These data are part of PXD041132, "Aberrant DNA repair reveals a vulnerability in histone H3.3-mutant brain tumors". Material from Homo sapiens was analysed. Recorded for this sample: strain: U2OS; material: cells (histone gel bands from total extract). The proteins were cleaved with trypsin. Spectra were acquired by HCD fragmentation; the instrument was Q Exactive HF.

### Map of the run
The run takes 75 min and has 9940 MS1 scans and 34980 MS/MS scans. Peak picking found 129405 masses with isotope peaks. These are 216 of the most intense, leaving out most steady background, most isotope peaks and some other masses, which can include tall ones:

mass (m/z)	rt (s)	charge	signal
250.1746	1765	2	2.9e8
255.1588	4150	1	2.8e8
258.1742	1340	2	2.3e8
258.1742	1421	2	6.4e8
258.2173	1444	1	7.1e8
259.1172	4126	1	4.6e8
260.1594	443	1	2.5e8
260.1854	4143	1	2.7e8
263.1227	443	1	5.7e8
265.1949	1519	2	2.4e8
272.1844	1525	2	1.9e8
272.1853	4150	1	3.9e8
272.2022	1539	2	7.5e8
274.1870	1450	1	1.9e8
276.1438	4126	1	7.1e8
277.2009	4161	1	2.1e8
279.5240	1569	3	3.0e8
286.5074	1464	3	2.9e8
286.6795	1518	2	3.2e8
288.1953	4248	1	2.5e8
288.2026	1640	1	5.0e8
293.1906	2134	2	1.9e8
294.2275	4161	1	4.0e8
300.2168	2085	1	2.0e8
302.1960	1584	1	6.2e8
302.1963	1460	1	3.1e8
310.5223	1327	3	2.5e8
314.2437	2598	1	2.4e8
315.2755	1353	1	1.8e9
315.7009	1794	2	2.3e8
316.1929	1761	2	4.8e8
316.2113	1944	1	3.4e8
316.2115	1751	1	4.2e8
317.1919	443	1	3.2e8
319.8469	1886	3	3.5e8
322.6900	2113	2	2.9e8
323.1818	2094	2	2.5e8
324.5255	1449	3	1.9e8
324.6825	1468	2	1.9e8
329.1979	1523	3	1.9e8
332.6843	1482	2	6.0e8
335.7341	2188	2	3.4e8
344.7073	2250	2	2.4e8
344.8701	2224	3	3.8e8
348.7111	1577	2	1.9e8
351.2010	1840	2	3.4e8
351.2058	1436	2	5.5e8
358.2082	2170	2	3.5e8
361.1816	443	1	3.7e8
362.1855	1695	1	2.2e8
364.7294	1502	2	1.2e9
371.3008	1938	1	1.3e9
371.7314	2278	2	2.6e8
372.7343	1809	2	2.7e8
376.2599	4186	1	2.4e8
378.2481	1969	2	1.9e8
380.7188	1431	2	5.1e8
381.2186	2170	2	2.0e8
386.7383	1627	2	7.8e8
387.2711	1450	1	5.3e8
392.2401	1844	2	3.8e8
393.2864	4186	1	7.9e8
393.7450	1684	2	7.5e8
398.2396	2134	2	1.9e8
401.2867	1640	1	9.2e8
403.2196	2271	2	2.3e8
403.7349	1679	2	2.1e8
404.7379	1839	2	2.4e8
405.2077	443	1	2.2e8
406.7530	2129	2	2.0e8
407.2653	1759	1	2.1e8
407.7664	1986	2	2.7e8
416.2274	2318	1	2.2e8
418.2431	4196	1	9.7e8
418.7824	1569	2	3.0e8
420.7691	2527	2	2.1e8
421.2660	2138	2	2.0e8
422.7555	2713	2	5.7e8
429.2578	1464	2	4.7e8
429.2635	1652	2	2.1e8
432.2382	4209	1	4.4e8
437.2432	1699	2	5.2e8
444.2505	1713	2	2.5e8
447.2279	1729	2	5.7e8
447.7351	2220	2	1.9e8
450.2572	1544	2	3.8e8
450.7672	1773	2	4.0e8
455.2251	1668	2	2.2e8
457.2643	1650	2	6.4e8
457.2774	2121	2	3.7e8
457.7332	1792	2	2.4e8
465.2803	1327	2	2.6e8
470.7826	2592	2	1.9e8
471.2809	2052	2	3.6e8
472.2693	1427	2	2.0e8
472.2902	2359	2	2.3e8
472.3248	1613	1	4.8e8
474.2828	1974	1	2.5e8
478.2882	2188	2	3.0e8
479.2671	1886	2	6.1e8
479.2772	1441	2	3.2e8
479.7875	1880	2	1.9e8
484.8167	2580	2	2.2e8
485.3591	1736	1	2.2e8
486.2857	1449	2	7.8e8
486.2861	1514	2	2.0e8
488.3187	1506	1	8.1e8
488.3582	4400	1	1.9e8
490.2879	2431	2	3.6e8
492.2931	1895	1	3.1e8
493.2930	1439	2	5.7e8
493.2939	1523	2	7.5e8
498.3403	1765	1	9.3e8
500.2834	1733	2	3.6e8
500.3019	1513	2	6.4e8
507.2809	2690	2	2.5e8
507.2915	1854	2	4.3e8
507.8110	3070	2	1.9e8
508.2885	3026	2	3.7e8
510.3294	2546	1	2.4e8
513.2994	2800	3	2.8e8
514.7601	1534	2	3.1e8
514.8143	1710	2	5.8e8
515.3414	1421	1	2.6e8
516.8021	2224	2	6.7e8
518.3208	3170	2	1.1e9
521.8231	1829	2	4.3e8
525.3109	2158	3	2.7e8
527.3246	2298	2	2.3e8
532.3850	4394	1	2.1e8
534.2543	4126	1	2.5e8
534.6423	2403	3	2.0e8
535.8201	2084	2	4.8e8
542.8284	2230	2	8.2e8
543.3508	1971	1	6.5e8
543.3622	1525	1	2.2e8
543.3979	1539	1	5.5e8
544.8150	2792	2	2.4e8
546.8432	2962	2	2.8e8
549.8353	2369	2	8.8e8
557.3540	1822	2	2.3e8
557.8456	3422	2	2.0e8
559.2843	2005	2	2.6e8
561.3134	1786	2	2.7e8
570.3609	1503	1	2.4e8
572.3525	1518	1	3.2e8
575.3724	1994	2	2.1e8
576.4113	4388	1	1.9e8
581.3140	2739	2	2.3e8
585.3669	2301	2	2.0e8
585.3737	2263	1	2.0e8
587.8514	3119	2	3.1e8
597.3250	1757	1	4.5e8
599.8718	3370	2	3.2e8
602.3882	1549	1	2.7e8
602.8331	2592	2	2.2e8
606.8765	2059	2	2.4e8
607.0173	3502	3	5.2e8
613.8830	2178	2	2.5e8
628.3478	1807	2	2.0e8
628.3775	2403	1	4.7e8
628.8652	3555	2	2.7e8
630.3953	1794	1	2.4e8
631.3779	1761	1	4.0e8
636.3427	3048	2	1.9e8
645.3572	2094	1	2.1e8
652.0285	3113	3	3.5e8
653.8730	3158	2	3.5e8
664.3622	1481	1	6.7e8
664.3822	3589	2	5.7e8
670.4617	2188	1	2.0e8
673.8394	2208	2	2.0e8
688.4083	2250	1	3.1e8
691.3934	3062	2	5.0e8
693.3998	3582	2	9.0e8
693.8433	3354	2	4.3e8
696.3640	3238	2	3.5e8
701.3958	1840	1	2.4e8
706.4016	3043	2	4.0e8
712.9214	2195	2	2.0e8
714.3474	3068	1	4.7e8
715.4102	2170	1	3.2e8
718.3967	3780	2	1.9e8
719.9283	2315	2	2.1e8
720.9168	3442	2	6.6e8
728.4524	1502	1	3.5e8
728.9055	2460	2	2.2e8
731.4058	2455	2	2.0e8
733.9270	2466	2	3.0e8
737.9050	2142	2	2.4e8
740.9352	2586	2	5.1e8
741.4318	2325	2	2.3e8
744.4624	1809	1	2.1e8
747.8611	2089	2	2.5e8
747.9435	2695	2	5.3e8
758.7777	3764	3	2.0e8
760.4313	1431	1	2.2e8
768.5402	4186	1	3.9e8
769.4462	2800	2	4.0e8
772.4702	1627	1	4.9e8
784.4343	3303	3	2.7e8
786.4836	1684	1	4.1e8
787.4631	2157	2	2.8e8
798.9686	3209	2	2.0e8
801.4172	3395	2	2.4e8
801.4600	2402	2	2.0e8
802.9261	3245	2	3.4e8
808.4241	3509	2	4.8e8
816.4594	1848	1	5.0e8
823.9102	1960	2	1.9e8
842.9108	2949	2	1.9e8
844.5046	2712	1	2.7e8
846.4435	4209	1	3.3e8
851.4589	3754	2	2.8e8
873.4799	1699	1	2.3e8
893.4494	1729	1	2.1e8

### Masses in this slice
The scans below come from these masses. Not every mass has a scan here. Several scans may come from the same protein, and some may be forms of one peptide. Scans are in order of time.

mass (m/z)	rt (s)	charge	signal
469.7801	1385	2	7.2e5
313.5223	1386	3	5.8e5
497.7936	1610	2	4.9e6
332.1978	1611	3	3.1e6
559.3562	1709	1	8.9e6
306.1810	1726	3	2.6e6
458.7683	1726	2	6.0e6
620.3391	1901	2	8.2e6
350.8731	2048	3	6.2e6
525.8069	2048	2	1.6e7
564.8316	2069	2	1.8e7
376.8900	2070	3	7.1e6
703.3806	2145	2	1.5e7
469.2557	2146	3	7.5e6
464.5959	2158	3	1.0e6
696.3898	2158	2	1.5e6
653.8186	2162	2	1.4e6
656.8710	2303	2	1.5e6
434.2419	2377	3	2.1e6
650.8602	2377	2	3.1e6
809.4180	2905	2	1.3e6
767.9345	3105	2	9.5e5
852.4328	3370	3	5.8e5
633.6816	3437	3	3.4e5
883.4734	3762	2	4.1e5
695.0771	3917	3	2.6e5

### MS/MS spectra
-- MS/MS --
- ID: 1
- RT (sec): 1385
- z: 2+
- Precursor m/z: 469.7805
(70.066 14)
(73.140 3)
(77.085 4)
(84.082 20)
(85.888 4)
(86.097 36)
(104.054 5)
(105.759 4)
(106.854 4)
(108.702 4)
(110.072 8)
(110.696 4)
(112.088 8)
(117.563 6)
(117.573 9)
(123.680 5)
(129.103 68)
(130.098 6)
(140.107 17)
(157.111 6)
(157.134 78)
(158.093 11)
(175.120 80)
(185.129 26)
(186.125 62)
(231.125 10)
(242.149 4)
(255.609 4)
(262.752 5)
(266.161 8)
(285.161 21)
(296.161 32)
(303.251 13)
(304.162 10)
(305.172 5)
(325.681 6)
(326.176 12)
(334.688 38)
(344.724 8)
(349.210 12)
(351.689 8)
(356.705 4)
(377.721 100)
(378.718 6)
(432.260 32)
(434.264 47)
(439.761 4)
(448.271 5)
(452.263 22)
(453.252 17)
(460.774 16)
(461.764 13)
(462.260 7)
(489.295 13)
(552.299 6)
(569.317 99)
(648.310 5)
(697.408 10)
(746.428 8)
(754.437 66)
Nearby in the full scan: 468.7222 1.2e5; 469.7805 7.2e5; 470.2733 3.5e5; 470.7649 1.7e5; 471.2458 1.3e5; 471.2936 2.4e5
Top hit: ALGKHKER
Probability: 99%
From: Heterogeneous nuclear ribonucleoprotein F (HNRNPF, P52597) (or a close relative)
Interpreted peaks: 84.082 is K-NH3 immonium, 86.097 is L/I immonium, 110.072 is H immonium, 112.088 is R-NH3 immonium, 157.111 is y1-H2O, 157.134 is a2, 158.093 is y1-NH3, 175.120 is y1, 185.129 is b2, 186.125 is int GK, 242.149 is b3, 266.161 is int KH, 285.161 is y4^2, 304.162 is y2, 349.210 is y5^2, 377.721 is y6^2, 432.260 is y3, 434.264 is y7^2, 460.774 is p-H2O^2, 489.295 is b5-H2O, 552.299 is y4-NH3, 569.317 is y4, 697.408 is y5, 746.428 is b7-H2O, 754.437 is y6

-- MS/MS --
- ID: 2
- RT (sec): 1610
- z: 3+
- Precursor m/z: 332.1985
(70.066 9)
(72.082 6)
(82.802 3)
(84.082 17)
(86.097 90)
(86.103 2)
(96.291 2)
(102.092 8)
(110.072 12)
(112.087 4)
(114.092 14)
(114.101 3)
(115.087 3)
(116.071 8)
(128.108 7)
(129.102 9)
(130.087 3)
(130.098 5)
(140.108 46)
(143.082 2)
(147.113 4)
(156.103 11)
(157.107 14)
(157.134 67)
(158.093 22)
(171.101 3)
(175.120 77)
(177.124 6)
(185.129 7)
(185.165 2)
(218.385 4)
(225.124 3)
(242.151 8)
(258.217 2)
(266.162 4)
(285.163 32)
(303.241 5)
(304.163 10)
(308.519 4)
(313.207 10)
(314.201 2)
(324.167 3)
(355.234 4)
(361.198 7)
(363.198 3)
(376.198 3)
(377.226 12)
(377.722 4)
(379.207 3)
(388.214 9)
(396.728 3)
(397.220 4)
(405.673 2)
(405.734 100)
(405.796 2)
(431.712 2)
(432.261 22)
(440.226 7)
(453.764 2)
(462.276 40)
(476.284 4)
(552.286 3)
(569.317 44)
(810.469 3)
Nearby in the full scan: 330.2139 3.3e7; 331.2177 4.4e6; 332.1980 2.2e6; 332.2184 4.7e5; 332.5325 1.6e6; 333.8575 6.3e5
Relative to scan 1, this peptide measures about 56.03 Da heavier. The peaks in common include that scan's b2, b3, y1, y2, y3, y4 and y4^2. Moved by the same mass, divided by the ion's charge: scan 1's y5^2 to 377.226, y6 to 810.469, y6^2 to 405.734, y7^2 to 462.276.
Top hit: ALGK(prop)HKER
Probability: 90%
From: Heterogeneous nuclear ribonucleoprotein F (HNRNPF, P52597) (or a close relative)
Interpreted peaks: 84.082 is K-NH3 immonium, 86.097 is L/I immonium, 110.072 is H immonium, 112.087 is R-NH3 immonium, 157.134 is a2, 158.093 is y1-NH3, 175.120 is y1, 185.129 is b2, 242.151 is b3, 266.162 is int HK, 285.163 is y4^2, 304.163 is y2, 308.519 is y7^3, 355.234 is int LGK(prop), 377.226 is y5^2, 396.728 is y6-H2O^2, 397.220 is y6-NH3^2, 405.734 is y6^2, 432.261 is y3, 453.764 is y7-NH3^2, 462.276 is y7^2, 552.286 is y4-NH3, 569.317 is y4, 810.469 is y6

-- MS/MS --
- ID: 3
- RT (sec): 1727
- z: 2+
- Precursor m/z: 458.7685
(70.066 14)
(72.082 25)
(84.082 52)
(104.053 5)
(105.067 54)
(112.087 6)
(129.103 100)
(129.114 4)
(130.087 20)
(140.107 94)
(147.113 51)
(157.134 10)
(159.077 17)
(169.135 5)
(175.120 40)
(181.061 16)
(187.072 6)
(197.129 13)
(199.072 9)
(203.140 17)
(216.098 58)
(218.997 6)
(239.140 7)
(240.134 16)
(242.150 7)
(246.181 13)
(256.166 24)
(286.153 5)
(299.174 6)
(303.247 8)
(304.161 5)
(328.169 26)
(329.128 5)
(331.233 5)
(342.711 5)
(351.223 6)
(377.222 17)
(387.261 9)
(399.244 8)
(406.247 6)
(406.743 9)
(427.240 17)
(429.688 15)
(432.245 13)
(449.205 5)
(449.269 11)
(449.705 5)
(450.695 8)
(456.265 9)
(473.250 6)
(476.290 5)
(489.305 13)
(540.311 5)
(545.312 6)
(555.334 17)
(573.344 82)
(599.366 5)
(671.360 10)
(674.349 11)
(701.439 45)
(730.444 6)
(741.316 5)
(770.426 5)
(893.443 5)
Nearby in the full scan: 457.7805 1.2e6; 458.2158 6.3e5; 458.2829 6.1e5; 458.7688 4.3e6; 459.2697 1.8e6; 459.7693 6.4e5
Top hit: SQKPVMVK
Probability: 99%
From: Large ribosomal subunit protein eL28 (RPL28, P46779)
Interpreted peaks: 70.066 is P immonium, 72.082 is V immonium, 84.082 is K-NH3 immonium, 104.053 is M immonium, 129.103 is y1-H2O, 130.087 is y1-NH3, 147.113 is y1, 199.072 is b2-NH3, 216.098 is b2, 246.181 is y2, 328.169 is int PVM, 342.711 is y6-NH3^2, 351.223 is y6^2, 377.222 is y3, 406.743 is y7-NH3^2, 427.240 is int PVMV, 456.265 is int KPVM, 476.290 is y4, 540.311 is b5, 573.344 is y5, 671.360 is b6, 701.439 is y6, 770.426 is b7

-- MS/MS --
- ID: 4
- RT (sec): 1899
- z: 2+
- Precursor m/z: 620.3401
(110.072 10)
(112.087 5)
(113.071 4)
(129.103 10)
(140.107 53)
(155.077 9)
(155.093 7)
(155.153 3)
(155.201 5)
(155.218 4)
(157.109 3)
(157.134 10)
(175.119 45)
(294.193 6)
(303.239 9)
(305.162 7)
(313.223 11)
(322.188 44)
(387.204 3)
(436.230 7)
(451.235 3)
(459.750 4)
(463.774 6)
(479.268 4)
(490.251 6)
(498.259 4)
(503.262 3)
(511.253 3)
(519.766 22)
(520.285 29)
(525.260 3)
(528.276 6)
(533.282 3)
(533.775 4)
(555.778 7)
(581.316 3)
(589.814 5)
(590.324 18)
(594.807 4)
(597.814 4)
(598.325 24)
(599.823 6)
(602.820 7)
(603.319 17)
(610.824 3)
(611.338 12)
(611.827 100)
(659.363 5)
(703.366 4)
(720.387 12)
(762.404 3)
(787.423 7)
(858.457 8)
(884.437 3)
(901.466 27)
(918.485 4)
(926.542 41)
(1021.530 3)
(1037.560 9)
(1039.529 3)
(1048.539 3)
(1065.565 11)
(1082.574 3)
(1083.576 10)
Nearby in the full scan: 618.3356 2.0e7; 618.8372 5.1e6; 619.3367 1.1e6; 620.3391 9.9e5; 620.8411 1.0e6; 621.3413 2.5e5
Top hit: K(prop)HNQRPTFR
Probability: 70%
Also possible: (prop)-KHNQRPTFR [20%]
The peaks do not settle the modification site.
From: Filamin-A (FLNA, P21333)
Interpreted peaks (best match): 110.072 is H immonium, 112.087 is R-NH3 immonium, 157.109 is y1-H2O, 157.134 is a1, 175.119 is y1, 294.193 is a2, 305.162 is b2-NH3, 322.188 is b2, 436.230 is b3, 451.235 is b7-NH3^2, 459.750 is b7^2, 503.262 is y4-NH3, 519.766 is y8-NH3^2, 520.285 is y4, 528.276 is y8^2, 533.282 is b8^2, 611.338 is p-H2O^2, 611.827 is p-NH3^2, 659.363 is y5-NH3, 703.366 is b5-NH3, 720.387 is b5, 787.423 is y6-NH3, 901.466 is b7-NH3, 918.485 is b7, 1037.560 is a8, 1048.539 is b8-NH3, 1065.565 is b8

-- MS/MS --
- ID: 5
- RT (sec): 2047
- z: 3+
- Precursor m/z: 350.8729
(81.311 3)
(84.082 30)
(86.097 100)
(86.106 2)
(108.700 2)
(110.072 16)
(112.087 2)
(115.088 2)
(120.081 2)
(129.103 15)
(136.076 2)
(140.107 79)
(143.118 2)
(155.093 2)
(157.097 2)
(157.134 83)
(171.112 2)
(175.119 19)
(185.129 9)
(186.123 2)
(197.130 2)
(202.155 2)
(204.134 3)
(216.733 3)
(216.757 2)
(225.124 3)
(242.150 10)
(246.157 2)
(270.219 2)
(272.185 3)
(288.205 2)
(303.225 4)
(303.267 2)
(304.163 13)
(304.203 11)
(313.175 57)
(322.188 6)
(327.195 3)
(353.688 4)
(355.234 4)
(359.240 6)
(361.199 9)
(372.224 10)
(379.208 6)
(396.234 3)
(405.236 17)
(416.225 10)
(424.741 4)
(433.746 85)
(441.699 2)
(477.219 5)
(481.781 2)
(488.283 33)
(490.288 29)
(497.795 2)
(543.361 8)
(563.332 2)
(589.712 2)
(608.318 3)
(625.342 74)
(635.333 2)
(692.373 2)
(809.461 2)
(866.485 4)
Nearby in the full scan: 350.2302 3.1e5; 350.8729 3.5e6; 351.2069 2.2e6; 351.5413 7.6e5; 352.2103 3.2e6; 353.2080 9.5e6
Compared with scan 2, this peptide measures about 56.02 Da heavier. Shared peaks include that scan's b2, b3, y1 and y2. Moved by the same mass, divided by the ion's charge: that scan's y3 to 488.283, y4 to 625.342, y4^2 to 313.175, y5^2 to 405.236, y6 to 866.485.
Top hit: ALGK(prop)HK(prop)ER
Probability: 90%
From: Heterogeneous nuclear ribonucleoprotein F (HNRNPF, P52597) (or a close relative)
Interpreted peaks: 86.097 is L/I immonium, 110.072 is H immonium, 112.087 is R-NH3 immonium, 143.118 is int LG-CO, 157.134 is a2, 171.112 is int LG, 175.119 is y1, 185.129 is b2, 242.150 is b3, 304.163 is y2, 313.175 is y4^2, 322.188 is int K(prop)H, 327.195 is y7^3, 355.234 is int LGK(prop), 379.208 is int GK(prop)H, 396.234 is y5-H2O^2, 405.236 is y5^2, 424.741 is y6-H2O^2, 433.746 is y6^2, 488.283 is y3, 490.288 is y7^2, 563.332 is b5, 608.318 is y4-NH3, 625.342 is y4, 809.461 is y5, 866.485 is y6

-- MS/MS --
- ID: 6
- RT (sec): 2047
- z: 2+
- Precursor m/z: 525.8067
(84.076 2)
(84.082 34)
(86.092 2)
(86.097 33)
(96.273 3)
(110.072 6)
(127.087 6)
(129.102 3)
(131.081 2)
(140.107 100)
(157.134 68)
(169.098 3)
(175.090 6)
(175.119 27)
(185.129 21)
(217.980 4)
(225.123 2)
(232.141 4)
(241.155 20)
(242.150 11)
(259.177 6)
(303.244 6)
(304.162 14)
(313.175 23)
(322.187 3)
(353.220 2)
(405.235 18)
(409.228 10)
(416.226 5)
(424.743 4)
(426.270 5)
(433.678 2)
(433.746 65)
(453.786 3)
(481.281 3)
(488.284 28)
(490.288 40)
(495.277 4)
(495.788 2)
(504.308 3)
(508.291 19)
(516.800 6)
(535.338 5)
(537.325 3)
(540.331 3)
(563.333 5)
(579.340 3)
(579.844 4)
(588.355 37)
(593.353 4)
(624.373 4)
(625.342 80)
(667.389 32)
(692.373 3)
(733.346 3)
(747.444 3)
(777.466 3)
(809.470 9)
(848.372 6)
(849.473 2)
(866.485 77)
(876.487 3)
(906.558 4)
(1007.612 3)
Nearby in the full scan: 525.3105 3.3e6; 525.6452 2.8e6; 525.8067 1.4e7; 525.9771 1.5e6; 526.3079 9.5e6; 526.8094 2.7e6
The same neutral mass as scan 5, at another charge and at about the same time. Shared peaks include that scan's y3, y4, y4^2, y5, y5^2, y6, y6^2 and y7^2.
Top hit: ALGK(prop)HK(prop)ER
Probability: 90%
From: Heterogeneous nuclear ribonucleoprotein F (HNRNPF, P52597) (or a close relative)
Interpreted peaks: 86.097 is L/I immonium, 110.072 is H immonium, 157.134 is a2, 175.119 is y1, 185.129 is b2, 242.150 is b3, 304.162 is y2, 313.175 is y4^2, 322.187 is int K(prop)H, 405.235 is y5^2, 424.743 is y6-H2O^2, 426.270 is b4, 433.746 is y6^2, 481.281 is y7-H2O^2, 488.284 is y3, 490.288 is y7^2, 516.800 is p-H2O^2, 535.338 is a5, 563.333 is b5, 625.342 is y4, 809.470 is y5, 866.485 is y6, 876.487 is b7

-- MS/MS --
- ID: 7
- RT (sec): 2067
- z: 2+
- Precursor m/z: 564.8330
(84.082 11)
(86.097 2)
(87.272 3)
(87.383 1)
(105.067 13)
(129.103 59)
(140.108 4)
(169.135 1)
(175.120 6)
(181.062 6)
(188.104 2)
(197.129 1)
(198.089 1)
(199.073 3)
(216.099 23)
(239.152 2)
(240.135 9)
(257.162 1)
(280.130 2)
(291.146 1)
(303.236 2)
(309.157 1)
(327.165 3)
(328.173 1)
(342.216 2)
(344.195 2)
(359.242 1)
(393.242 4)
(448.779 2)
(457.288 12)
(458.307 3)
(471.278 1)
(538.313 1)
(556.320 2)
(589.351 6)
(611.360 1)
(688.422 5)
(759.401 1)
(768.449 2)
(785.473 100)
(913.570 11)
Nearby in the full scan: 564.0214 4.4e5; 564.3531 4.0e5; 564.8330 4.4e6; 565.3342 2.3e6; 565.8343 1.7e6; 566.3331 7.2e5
Compared with scan 3, this peptide measures about 212.13 Da heavier. Shared peaks include scan 3's b2. Shifted by that mass: that scan's y1 to 359.242 (y2 here), y2 to 458.307 (y3 here), y3 to 589.351 (y4 here), y4 to 688.422 (y5 here), y5 to 785.473 (y6 here).
Top hit: SQKPVMVK(prop)R
Probability: 90%
From: Large ribosomal subunit protein eL28 (RPL28, P46779)
Interpreted peaks: 84.082 is K-NH3 immonium, 169.135 is int PV-CO, 175.120 is y1, 188.104 is a2, 197.129 is int PV, 198.089 is b2-H2O, 199.073 is b2-NH3, 216.099 is b2, 257.162 is int QK, 327.165 is b3-NH3, 328.173 is int PVM, 342.216 is y2-NH3, 344.195 is b3, 359.242 is y2, 393.242 is y6^2, 448.779 is y7-NH3^2, 457.288 is y7^2, 458.307 is y3, 556.320 is p-NH3^2, 589.351 is y4, 611.360 is int PVMVK(prop), 688.422 is y5, 768.449 is y6-NH3, 785.473 is y6, 913.570 is y7

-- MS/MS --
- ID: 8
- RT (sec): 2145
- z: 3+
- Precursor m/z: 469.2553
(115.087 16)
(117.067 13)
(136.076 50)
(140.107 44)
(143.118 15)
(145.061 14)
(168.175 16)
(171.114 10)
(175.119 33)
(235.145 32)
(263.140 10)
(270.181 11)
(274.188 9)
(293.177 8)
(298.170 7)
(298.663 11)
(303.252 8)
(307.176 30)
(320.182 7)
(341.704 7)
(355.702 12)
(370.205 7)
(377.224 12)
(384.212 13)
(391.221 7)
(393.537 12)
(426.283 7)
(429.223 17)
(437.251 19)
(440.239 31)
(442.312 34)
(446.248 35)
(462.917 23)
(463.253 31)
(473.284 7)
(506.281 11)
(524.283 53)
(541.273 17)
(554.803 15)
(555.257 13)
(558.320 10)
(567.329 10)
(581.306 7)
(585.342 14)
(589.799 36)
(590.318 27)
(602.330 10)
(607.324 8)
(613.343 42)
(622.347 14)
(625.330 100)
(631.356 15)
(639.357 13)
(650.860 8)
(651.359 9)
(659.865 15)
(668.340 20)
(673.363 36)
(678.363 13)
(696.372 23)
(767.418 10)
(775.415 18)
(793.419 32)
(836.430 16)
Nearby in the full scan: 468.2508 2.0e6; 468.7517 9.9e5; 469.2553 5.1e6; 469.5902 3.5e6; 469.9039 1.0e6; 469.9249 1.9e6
Top hit: SGQRK(prop)PATSYVR
Probability: 90%
From: Large ribosomal subunit protein eL28 (RPL28, P46779)
Interpreted peaks: 117.067 is a2, 136.076 is Y immonium, 145.061 is b2, 175.119 is y1, 235.145 is int YV-CO, 263.140 is int YV, 274.188 is y2, 298.170 is b5-H2O^2, 298.663 is b5-NH3^2, 307.176 is b5^2, 355.702 is b6^2, 391.221 is b7^2, 429.223 is b4, 437.251 is y3, 463.253 is p-H2O^3, 524.283 is y4, 558.320 is y9-H2O^2, 567.329 is y9^2, 607.324 is y5-H2O, 613.343 is b5, 622.347 is y10-H2O^2, 625.330 is y5, 631.356 is y10^2, 650.860 is y11-H2O^2, 651.359 is y11-NH3^2, 659.865 is y11^2, 678.363 is y6-H2O, 696.372 is y6, 775.415 is y7-H2O, 793.419 is y7

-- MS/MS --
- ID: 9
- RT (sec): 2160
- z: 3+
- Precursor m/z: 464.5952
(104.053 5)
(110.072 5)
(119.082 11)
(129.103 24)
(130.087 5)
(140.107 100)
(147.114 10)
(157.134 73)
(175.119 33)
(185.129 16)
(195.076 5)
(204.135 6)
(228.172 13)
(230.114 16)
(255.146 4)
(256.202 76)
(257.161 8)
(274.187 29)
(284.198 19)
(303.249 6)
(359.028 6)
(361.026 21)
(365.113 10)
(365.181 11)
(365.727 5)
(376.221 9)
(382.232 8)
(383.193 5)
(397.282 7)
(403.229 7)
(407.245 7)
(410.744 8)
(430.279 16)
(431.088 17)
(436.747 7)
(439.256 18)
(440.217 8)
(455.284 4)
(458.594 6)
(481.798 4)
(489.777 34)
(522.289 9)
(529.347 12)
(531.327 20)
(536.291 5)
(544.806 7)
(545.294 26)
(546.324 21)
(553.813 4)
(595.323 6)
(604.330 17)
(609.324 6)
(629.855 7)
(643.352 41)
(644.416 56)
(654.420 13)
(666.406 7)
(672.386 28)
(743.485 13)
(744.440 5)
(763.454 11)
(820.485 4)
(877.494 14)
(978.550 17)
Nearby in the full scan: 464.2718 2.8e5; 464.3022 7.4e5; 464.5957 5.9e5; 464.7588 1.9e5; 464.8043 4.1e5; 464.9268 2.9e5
Top hit: ALTQTGGPHVK(prop)AR
Probability: 90%
From: Filamin-A (FLNA, P21333)
Interpreted peaks: 110.072 is H immonium, 157.134 is a2, 175.119 is y1, 185.129 is b2, 382.232 is y6^2, 410.744 is y7^2, 430.279 is y3, 439.256 is y8^2, 458.594 is p-H2O^3, 489.777 is y9^2, 529.347 is y4, 544.806 is y10-H2O^2, 545.294 is y10-NH3^2, 553.813 is y10^2, 595.323 is y11-H2O^2, 604.330 is y11^2, 666.406 is y5, 763.454 is y6, 820.485 is y7, 877.494 is y8, 978.550 is y9

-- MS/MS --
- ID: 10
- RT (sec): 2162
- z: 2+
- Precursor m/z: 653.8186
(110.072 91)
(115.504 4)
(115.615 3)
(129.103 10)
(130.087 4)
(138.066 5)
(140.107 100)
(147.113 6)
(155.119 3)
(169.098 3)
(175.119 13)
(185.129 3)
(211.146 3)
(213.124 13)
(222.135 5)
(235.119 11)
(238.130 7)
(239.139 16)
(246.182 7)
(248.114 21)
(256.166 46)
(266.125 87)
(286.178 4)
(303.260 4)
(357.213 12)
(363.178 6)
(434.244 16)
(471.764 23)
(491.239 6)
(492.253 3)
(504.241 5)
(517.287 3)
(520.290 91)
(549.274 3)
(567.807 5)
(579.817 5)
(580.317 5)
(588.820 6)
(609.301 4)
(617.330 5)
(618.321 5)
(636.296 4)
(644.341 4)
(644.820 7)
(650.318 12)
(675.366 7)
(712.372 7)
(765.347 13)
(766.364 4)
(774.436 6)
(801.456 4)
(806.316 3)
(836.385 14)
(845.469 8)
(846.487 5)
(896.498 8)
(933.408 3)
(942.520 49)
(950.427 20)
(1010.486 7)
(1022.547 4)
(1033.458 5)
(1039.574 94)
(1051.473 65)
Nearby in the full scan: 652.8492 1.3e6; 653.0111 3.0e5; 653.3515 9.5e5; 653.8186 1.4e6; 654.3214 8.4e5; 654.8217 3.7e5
Top hit: AK(prop)TNADTDGMVK
Probability: 90%
From: Dihydrolipoyl dehydrogenase, mitochondrial (DLD, P09622)
Interpreted peaks: 129.103 is y1-H2O, 130.087 is y1-NH3, 147.113 is y1, 239.139 is b2-NH3, 246.182 is y2, 256.166 is b2, 357.213 is b3, 434.244 is y4, 549.274 is y5, 609.301 is y11-H2O^2, 644.820 is p-H2O^2, 650.318 is y6, 765.347 is y7, 836.385 is y8, 933.408 is y9-NH3, 950.427 is y9, 1033.458 is y10-H2O, 1051.473 is y10

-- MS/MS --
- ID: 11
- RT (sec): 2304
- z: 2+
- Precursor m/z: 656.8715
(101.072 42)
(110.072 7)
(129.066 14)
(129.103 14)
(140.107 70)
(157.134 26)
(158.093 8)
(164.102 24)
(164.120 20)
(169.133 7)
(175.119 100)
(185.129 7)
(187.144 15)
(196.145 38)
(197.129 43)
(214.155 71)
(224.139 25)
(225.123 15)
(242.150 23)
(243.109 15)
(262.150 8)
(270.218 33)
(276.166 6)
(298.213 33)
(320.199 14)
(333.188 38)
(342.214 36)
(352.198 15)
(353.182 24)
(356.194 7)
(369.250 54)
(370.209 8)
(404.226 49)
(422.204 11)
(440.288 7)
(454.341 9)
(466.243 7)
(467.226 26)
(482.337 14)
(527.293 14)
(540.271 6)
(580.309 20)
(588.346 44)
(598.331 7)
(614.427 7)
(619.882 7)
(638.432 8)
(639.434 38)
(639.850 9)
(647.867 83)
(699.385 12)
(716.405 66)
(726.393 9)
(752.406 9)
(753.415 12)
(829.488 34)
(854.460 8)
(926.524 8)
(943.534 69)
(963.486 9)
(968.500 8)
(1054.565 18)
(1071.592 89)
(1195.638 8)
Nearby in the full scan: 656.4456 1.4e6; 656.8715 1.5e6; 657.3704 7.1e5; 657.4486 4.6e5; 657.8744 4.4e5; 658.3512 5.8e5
Top hit: QIQNLQK(prop)AGTR
Probability: 90%
From: cAMP-dependent protein kinase type I-alpha regulatory subunit (PRKAR1A, P10644)
Interpreted peaks: 101.072 is a1, 129.066 is int AG, 158.093 is y1-NH3, 175.119 is y1, 214.155 is a2, 224.139 is b2-H2O, 225.123 is b2-NH3, 242.150 is b2, 243.109 is int QN, 276.166 is y2, 333.188 is y3, 342.214 is a3, 352.198 is b3-H2O, 353.182 is b3-NH3, 356.194 is int IQN, 370.209 is b3, 404.226 is y4, 466.243 is b4-H2O, 467.226 is b4-NH3, 527.293 is y9-H2O^2, 580.309 is b5-NH3, 588.346 is y5, 647.867 is p-H2O^2, 699.385 is y6-NH3, 716.405 is y6, 829.488 is y7, 943.534 is y8, 1054.565 is y9-NH3, 1071.592 is y9

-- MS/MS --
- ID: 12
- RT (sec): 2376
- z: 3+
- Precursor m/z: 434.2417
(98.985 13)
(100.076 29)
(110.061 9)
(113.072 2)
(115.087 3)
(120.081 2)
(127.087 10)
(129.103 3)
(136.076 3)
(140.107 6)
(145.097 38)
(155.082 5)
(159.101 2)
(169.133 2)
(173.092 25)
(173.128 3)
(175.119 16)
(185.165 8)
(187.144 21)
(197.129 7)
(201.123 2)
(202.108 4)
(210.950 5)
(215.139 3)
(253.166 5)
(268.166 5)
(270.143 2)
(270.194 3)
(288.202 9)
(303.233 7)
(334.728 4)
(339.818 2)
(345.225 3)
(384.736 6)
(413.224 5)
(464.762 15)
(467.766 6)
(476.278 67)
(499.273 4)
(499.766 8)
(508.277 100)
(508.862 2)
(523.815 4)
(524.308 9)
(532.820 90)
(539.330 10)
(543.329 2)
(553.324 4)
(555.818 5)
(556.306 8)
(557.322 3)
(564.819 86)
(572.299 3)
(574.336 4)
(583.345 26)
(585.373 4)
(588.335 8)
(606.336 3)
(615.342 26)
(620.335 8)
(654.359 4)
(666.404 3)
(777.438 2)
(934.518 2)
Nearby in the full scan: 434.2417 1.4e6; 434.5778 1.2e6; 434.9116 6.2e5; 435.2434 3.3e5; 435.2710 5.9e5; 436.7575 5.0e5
Top hit: ATLSSIRHM(ox)IR
Probability: 99%
From: Large ribosomal subunit protein eL28 (RPL28, P46779)
Interpreted peaks: 145.097 is a2, 155.082 is b2-H2O, 173.092 is b2, 173.128 is int LS-CO, 175.119 is y1, 187.144 is int TL-CO, 197.129 is int TL-H2O, 201.123 is int LS, 215.139 is int TL, 268.166 is b3-H2O, 270.194 is y2-H2O, 288.202 is y2, 464.762 is y7^2, 476.278 is y8-CH4SO^2, 499.273 is y8-H2O^2, 499.766 is y8-NH3^2, 508.277 is y8^2, 532.820 is y9-CH4SO^2, 555.818 is y9-H2O^2, 556.306 is y9-NH3^2, 564.819 is y9^2, 572.299 is y4, 583.345 is y10-CH4SO^2, 606.336 is y10-H2O^2, 615.342 is y10^2

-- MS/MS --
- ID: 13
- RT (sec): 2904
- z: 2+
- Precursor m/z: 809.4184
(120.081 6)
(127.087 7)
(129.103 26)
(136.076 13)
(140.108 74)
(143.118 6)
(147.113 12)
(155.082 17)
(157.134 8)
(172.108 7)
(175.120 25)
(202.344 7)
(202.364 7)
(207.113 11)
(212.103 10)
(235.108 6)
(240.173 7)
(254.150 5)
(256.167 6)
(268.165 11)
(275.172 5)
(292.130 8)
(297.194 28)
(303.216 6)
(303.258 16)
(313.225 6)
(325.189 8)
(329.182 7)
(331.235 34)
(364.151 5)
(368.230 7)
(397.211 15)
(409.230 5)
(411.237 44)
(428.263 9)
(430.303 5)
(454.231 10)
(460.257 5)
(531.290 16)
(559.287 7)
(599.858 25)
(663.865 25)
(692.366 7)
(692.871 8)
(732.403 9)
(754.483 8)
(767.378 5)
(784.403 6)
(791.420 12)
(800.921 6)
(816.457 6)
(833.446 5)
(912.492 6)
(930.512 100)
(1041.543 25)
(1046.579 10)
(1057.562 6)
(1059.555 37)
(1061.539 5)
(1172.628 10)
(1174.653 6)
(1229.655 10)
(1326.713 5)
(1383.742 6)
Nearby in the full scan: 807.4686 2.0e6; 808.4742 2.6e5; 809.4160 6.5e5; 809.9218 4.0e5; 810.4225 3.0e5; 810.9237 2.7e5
Top hit: AYGPGIEPTGNMVK(prop)K
Probability: 90%
From: Filamin-A (FLNA, P21333)
Interpreted peaks: 127.087 is int GP-CO, 129.103 is y1-H2O, 136.076 is Y immonium, 147.113 is y1, 155.082 is int GP, 207.113 is a2, 212.103 is int GPG, 235.108 is b2, 268.165 is int PGI, 292.130 is b3, 313.225 is y2-H2O, 325.189 is int GPGI, 331.235 is y2, 397.211 is int PGIE, 430.303 is y3, 531.290 is a6, 559.287 is b6, 663.865 is y12^2, 692.366 is y13^2, 692.871 is y13^2 M+1, 732.403 is y6, 767.378 is b8-H2O, 800.921 is p-NH3^2, 833.446 is y7, 912.492 is y8-H2O, 930.512 is y8, 1041.543 is y9-H2O, 1059.555 is y9, 1172.628 is y10, 1229.655 is y11, 1326.713 is y12, 1383.742 is y13

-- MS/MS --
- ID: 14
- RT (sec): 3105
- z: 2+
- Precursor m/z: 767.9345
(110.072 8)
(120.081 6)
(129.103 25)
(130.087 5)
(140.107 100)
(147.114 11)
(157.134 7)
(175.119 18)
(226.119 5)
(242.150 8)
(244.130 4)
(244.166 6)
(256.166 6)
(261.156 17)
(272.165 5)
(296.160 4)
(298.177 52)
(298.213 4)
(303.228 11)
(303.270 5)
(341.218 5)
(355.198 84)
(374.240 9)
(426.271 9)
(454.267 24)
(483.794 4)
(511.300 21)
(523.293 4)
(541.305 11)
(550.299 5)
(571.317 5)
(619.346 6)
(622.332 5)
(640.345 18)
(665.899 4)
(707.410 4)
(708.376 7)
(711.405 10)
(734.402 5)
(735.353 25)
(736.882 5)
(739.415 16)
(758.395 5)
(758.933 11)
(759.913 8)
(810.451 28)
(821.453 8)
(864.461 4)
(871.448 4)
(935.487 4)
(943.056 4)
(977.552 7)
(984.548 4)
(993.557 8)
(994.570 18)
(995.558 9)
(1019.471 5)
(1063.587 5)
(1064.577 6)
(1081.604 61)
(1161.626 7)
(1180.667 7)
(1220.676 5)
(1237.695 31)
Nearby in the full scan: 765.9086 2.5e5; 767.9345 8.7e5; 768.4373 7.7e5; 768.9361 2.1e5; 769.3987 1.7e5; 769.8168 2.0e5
Top hit: K(prop)PATSYVRTTINK
Probability: 35%
Also possible: something else [65%]
From: Large ribosomal subunit protein eL28 (RPL28, P46779), if the peptide is right
Interpreted peaks: 129.103 is y1-H2O, 130.087 is y1-NH3, 147.114 is y1, 157.134 is a1, 244.130 is y2-NH3, 261.156 is y2, 374.240 is y3, 426.271 is a4, 454.267 is b4, 523.293 is b5-H2O, 758.933 is p-H2O^2, 977.552 is y8-NH3, 994.570 is y8, 1063.587 is y9-H2O, 1064.577 is y9-NH3, 1081.604 is y9, 1161.626 is b10

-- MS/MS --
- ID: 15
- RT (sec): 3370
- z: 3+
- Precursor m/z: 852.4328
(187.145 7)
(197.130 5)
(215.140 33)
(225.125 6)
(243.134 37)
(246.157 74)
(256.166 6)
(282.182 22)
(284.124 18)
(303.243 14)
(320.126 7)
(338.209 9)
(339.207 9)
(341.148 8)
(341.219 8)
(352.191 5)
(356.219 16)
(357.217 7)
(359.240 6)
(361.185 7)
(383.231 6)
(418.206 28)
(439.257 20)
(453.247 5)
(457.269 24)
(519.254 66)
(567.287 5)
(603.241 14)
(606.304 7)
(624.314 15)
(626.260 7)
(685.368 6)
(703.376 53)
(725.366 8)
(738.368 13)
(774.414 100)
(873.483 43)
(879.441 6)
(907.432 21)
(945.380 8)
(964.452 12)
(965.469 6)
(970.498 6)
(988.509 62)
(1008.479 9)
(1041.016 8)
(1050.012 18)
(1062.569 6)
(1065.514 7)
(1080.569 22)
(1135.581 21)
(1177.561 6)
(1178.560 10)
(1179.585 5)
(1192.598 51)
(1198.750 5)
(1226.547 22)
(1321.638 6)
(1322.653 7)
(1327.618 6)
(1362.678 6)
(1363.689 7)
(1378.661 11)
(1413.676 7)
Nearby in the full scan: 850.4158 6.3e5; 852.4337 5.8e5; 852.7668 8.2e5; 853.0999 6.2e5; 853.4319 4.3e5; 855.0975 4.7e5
Top hit: ELITPK(prop)GGGGGGPGEGFDVAK(prop)TGDAR
Probability: 85%
Also possible: something else [15%]
From: Developmentally-regulated GTP-binding protein 1 (DRG1, Q9Y295)
Interpreted peaks: 215.140 is a2, 225.125 is b2-H2O, 243.134 is b2, 246.157 is y2, 256.166 is int AK(prop), 282.182 is int PK(prop), 284.124 is int PGE, 320.126 is int GFD, 338.209 is b3-H2O, 339.207 is int PK(prop)G, 341.148 is int GPGE, 352.191 is y6^2, 356.219 is b3, 357.217 is int AK(prop)T, 361.185 is y3, 383.231 is int TPK(prop), 418.206 is y4, 439.257 is b4-H2O, 453.247 is int PK(prop)GGG, 457.269 is b4, 519.254 is y5, 603.241 is int PGEGFD, 685.368 is y6-H2O, 703.376 is y6, 738.368 is y14^2, 774.414 is y7, 873.483 is y8, 970.498 is y9-H2O, 988.509 is y9, 1041.016 is y22-H2O^2, 1050.012 is y22^2, 1062.569 is b12-H2O, 1080.569 is b12, 1135.581 is y10, 1192.598 is y11, 1321.638 is y12, 1363.689 is b15, 1378.661 is y13

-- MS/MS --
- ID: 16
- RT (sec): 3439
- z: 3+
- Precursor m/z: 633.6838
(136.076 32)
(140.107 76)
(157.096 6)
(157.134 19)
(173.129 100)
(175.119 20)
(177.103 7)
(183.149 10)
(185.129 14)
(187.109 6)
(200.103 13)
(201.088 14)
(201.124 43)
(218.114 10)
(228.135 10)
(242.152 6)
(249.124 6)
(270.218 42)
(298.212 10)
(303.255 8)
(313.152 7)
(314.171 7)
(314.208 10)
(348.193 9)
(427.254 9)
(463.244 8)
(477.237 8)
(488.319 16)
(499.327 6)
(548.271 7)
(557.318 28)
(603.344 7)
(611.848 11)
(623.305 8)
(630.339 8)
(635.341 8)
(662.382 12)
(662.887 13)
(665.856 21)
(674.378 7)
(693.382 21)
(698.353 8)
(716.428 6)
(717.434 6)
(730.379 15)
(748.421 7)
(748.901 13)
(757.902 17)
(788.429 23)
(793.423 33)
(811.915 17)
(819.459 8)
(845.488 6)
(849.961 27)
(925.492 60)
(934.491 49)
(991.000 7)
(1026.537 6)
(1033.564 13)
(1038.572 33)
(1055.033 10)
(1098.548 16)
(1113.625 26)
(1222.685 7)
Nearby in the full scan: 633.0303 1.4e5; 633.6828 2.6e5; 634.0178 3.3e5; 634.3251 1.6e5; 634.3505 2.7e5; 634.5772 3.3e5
Top hit: SILAEYK(prop)IHNADVTLR
Probability: 90%
From: Developmentally-regulated GTP-binding protein 1 (DRG1, Q9Y295)
Interpreted peaks: 136.076 is Y immonium, 157.134 is int LA-CO, 173.129 is a2, 175.119 is y1, 185.129 is int LA, 201.088 is int AE, 201.124 is b2, 270.218 is int K(prop)I-CO, 298.212 is int K(prop)I, 314.171 is int LAE, 314.208 is b3, 348.193 is int YK(prop), 427.254 is int ILAE, 463.244 is y8^2, 477.237 is int EYK(prop), 488.319 is y4, 548.271 is int AEYK(prop), 603.344 is y5, 611.848 is y10^2, 674.378 is y6, 693.382 is y11^2, 748.901 is y12-H2O^2, 757.902 is y12^2, 788.429 is y7, 793.423 is y13^2, 849.961 is y14^2, 925.492 is y8, 1038.572 is y9, 1222.685 is y10

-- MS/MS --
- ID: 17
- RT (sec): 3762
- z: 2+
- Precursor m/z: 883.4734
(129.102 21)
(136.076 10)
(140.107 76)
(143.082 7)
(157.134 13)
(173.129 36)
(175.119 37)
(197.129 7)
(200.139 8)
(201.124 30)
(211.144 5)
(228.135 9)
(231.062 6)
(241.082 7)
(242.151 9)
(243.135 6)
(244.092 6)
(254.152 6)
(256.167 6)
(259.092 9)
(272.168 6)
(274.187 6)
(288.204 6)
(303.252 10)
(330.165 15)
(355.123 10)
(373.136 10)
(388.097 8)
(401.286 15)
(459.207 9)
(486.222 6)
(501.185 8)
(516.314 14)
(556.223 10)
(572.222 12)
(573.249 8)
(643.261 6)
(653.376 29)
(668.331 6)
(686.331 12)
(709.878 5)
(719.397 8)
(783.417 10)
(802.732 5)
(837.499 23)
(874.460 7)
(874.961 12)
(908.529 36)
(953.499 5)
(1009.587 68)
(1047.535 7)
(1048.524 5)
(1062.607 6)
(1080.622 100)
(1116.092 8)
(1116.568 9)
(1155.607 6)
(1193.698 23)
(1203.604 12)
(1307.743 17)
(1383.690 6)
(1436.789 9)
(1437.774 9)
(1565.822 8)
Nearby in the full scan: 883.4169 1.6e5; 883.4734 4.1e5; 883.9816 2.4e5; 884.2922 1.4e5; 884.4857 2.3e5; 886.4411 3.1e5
Top hit: SLEENLATAK(prop)HDLLR
Probability: 90%
From: Leucine zipper transcription factor-like protein 1 (LZTFL1, Q9NQ48)
Interpreted peaks: 173.129 is a2, 175.119 is y1, 200.139 is int NL-CO, 201.124 is b2, 228.135 is int NL, 241.082 is int EE-H2O, 243.135 is int LE, 244.092 is int EN, 256.167 is int AK(prop), 259.092 is int EE, 288.204 is y2, 330.165 is b3, 355.123 is int EEN-H2O, 373.136 is int EEN, 401.286 is y3, 459.207 is b4, 486.222 is int LEEN, 516.314 is y4, 556.223 is b5-NH3, 573.249 is b5, 653.376 is y5, 668.331 is b6-H2O, 686.331 is b6, 783.417 is y13^2, 837.499 is y6, 874.460 is p-H2O^2, 874.961 is p-NH3^2, 908.529 is y7, 1009.587 is y8, 1062.607 is y9-H2O, 1080.622 is y9, 1193.698 is y10, 1307.743 is y11, 1436.789 is y12, 1565.822 is y13

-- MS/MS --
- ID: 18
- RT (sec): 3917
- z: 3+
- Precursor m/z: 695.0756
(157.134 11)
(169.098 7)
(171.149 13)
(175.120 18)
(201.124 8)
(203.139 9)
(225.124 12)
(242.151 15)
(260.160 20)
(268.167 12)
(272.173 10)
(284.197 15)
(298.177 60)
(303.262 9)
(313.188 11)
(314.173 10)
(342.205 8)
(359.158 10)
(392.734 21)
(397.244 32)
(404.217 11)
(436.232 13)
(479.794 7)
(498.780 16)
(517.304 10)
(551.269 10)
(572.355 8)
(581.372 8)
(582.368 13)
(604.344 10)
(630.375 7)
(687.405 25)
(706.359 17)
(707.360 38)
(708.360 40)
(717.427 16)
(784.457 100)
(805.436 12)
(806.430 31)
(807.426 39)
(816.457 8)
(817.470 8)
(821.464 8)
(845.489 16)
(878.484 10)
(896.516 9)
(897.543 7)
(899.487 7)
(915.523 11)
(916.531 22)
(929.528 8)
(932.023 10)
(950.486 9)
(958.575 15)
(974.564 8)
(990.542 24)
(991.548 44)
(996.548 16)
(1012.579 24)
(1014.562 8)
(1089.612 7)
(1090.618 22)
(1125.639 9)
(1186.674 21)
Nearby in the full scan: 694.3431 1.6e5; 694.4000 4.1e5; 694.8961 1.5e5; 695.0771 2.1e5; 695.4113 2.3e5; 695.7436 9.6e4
Top hit: YKGAK(prop)IQLLDLPGIIEGAK
Probability: 65%
Also possible: YK(prop)GAKIQLLDLPGIIEGAK [25%]
The peaks do not settle the modification site.
From: Developmentally-regulated GTP-binding protein 1 (DRG1, Q9Y295)
Interpreted peaks (best match): 201.124 is y2-NH3, 268.167 is int LPG, 284.197 is int GII, 313.188 is int GAK(prop), 342.205 is int LLD, 392.734 is y8^2, 404.217 is y4, 479.794 is b8^2, 517.304 is y5, 604.344 is b5, 630.375 is y6, 687.405 is y7, 717.427 is b6, 784.457 is y8, 845.489 is b7, 896.516 is y17^2, 897.543 is y9, 958.575 is b8, 1012.579 is y10, 1125.639 is y11, 1186.674 is b10

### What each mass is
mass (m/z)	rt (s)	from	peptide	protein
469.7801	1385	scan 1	ALGKHKER	HNRNPF (or a close relative)
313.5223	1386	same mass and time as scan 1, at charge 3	ALGKHKER	HNRNPF (or a close relative)
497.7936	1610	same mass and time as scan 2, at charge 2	ALGK(prop)HKER	HNRNPF (or a close relative)
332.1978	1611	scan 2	ALGK(prop)HKER	HNRNPF (or a close relative)
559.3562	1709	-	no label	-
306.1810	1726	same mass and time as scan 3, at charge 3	SQKPVMVK	RPL28
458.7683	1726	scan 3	SQKPVMVK	RPL28
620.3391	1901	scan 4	K(prop)HNQRPTFR (site uncertain)	FLNA
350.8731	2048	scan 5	ALGK(prop)HK(prop)ER	HNRNPF (or a close relative)
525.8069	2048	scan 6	ALGK(prop)HK(prop)ER	HNRNPF (or a close relative)
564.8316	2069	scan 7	SQKPVMVK(prop)R	RPL28
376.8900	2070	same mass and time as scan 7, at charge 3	SQKPVMVK(prop)R	RPL28
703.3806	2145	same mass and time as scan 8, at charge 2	SGQRK(prop)PATSYVR	RPL28
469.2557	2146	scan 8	SGQRK(prop)PATSYVR	RPL28
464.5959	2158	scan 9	ALTQTGGPHVK(prop)AR	FLNA
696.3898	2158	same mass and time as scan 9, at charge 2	ALTQTGGPHVK(prop)AR	FLNA
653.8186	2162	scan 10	AK(prop)TNADTDGMVK	DLD
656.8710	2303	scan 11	QIQNLQK(prop)AGTR	PRKAR1A
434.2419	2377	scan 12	ATLSSIRHM(ox)IR	RPL28
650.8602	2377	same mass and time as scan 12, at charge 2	ATLSSIRHM(ox)IR	RPL28
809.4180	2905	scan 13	AYGPGIEPTGNMVK(prop)K	FLNA
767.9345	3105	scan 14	K(prop)PATSYVRTTINK (only a guess)	RPL28, if the peptide is right
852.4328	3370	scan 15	ELITPK(prop)GGGGGGPGEGFDVAK(prop)TGDAR	DRG1
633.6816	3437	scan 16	SILAEYK(prop)IHNADVTLR	DRG1
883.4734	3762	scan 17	SLEENLATAK(prop)HDLLR	LZTFL1
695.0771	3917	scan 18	YKGAK(prop)IQLLDLPGIIEGAK (site uncertain)	DRG1

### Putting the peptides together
- Scans 3, 7, 8 and 12: 4 peptides of Large ribosomal subunit protein eL28 (RPL28, P46779). These scans cover residues 68-79, 88-98 and 120-128 of its 137 residues. Scan 14 may belong here too.
- Scans 4, 9 and 13: 3 peptides of Filamin-A (FLNA, P21333). These scans cover residues 92-100, 286-300 and 1284-1296 of its 2647 residues.
- Scans 15, 16 and 18: 3 peptides of Developmentally-regulated GTP-binding protein 1 (DRG1, Q9Y295). These scans cover residues 41-66, 108-126 and 207-222 of its 367 residues.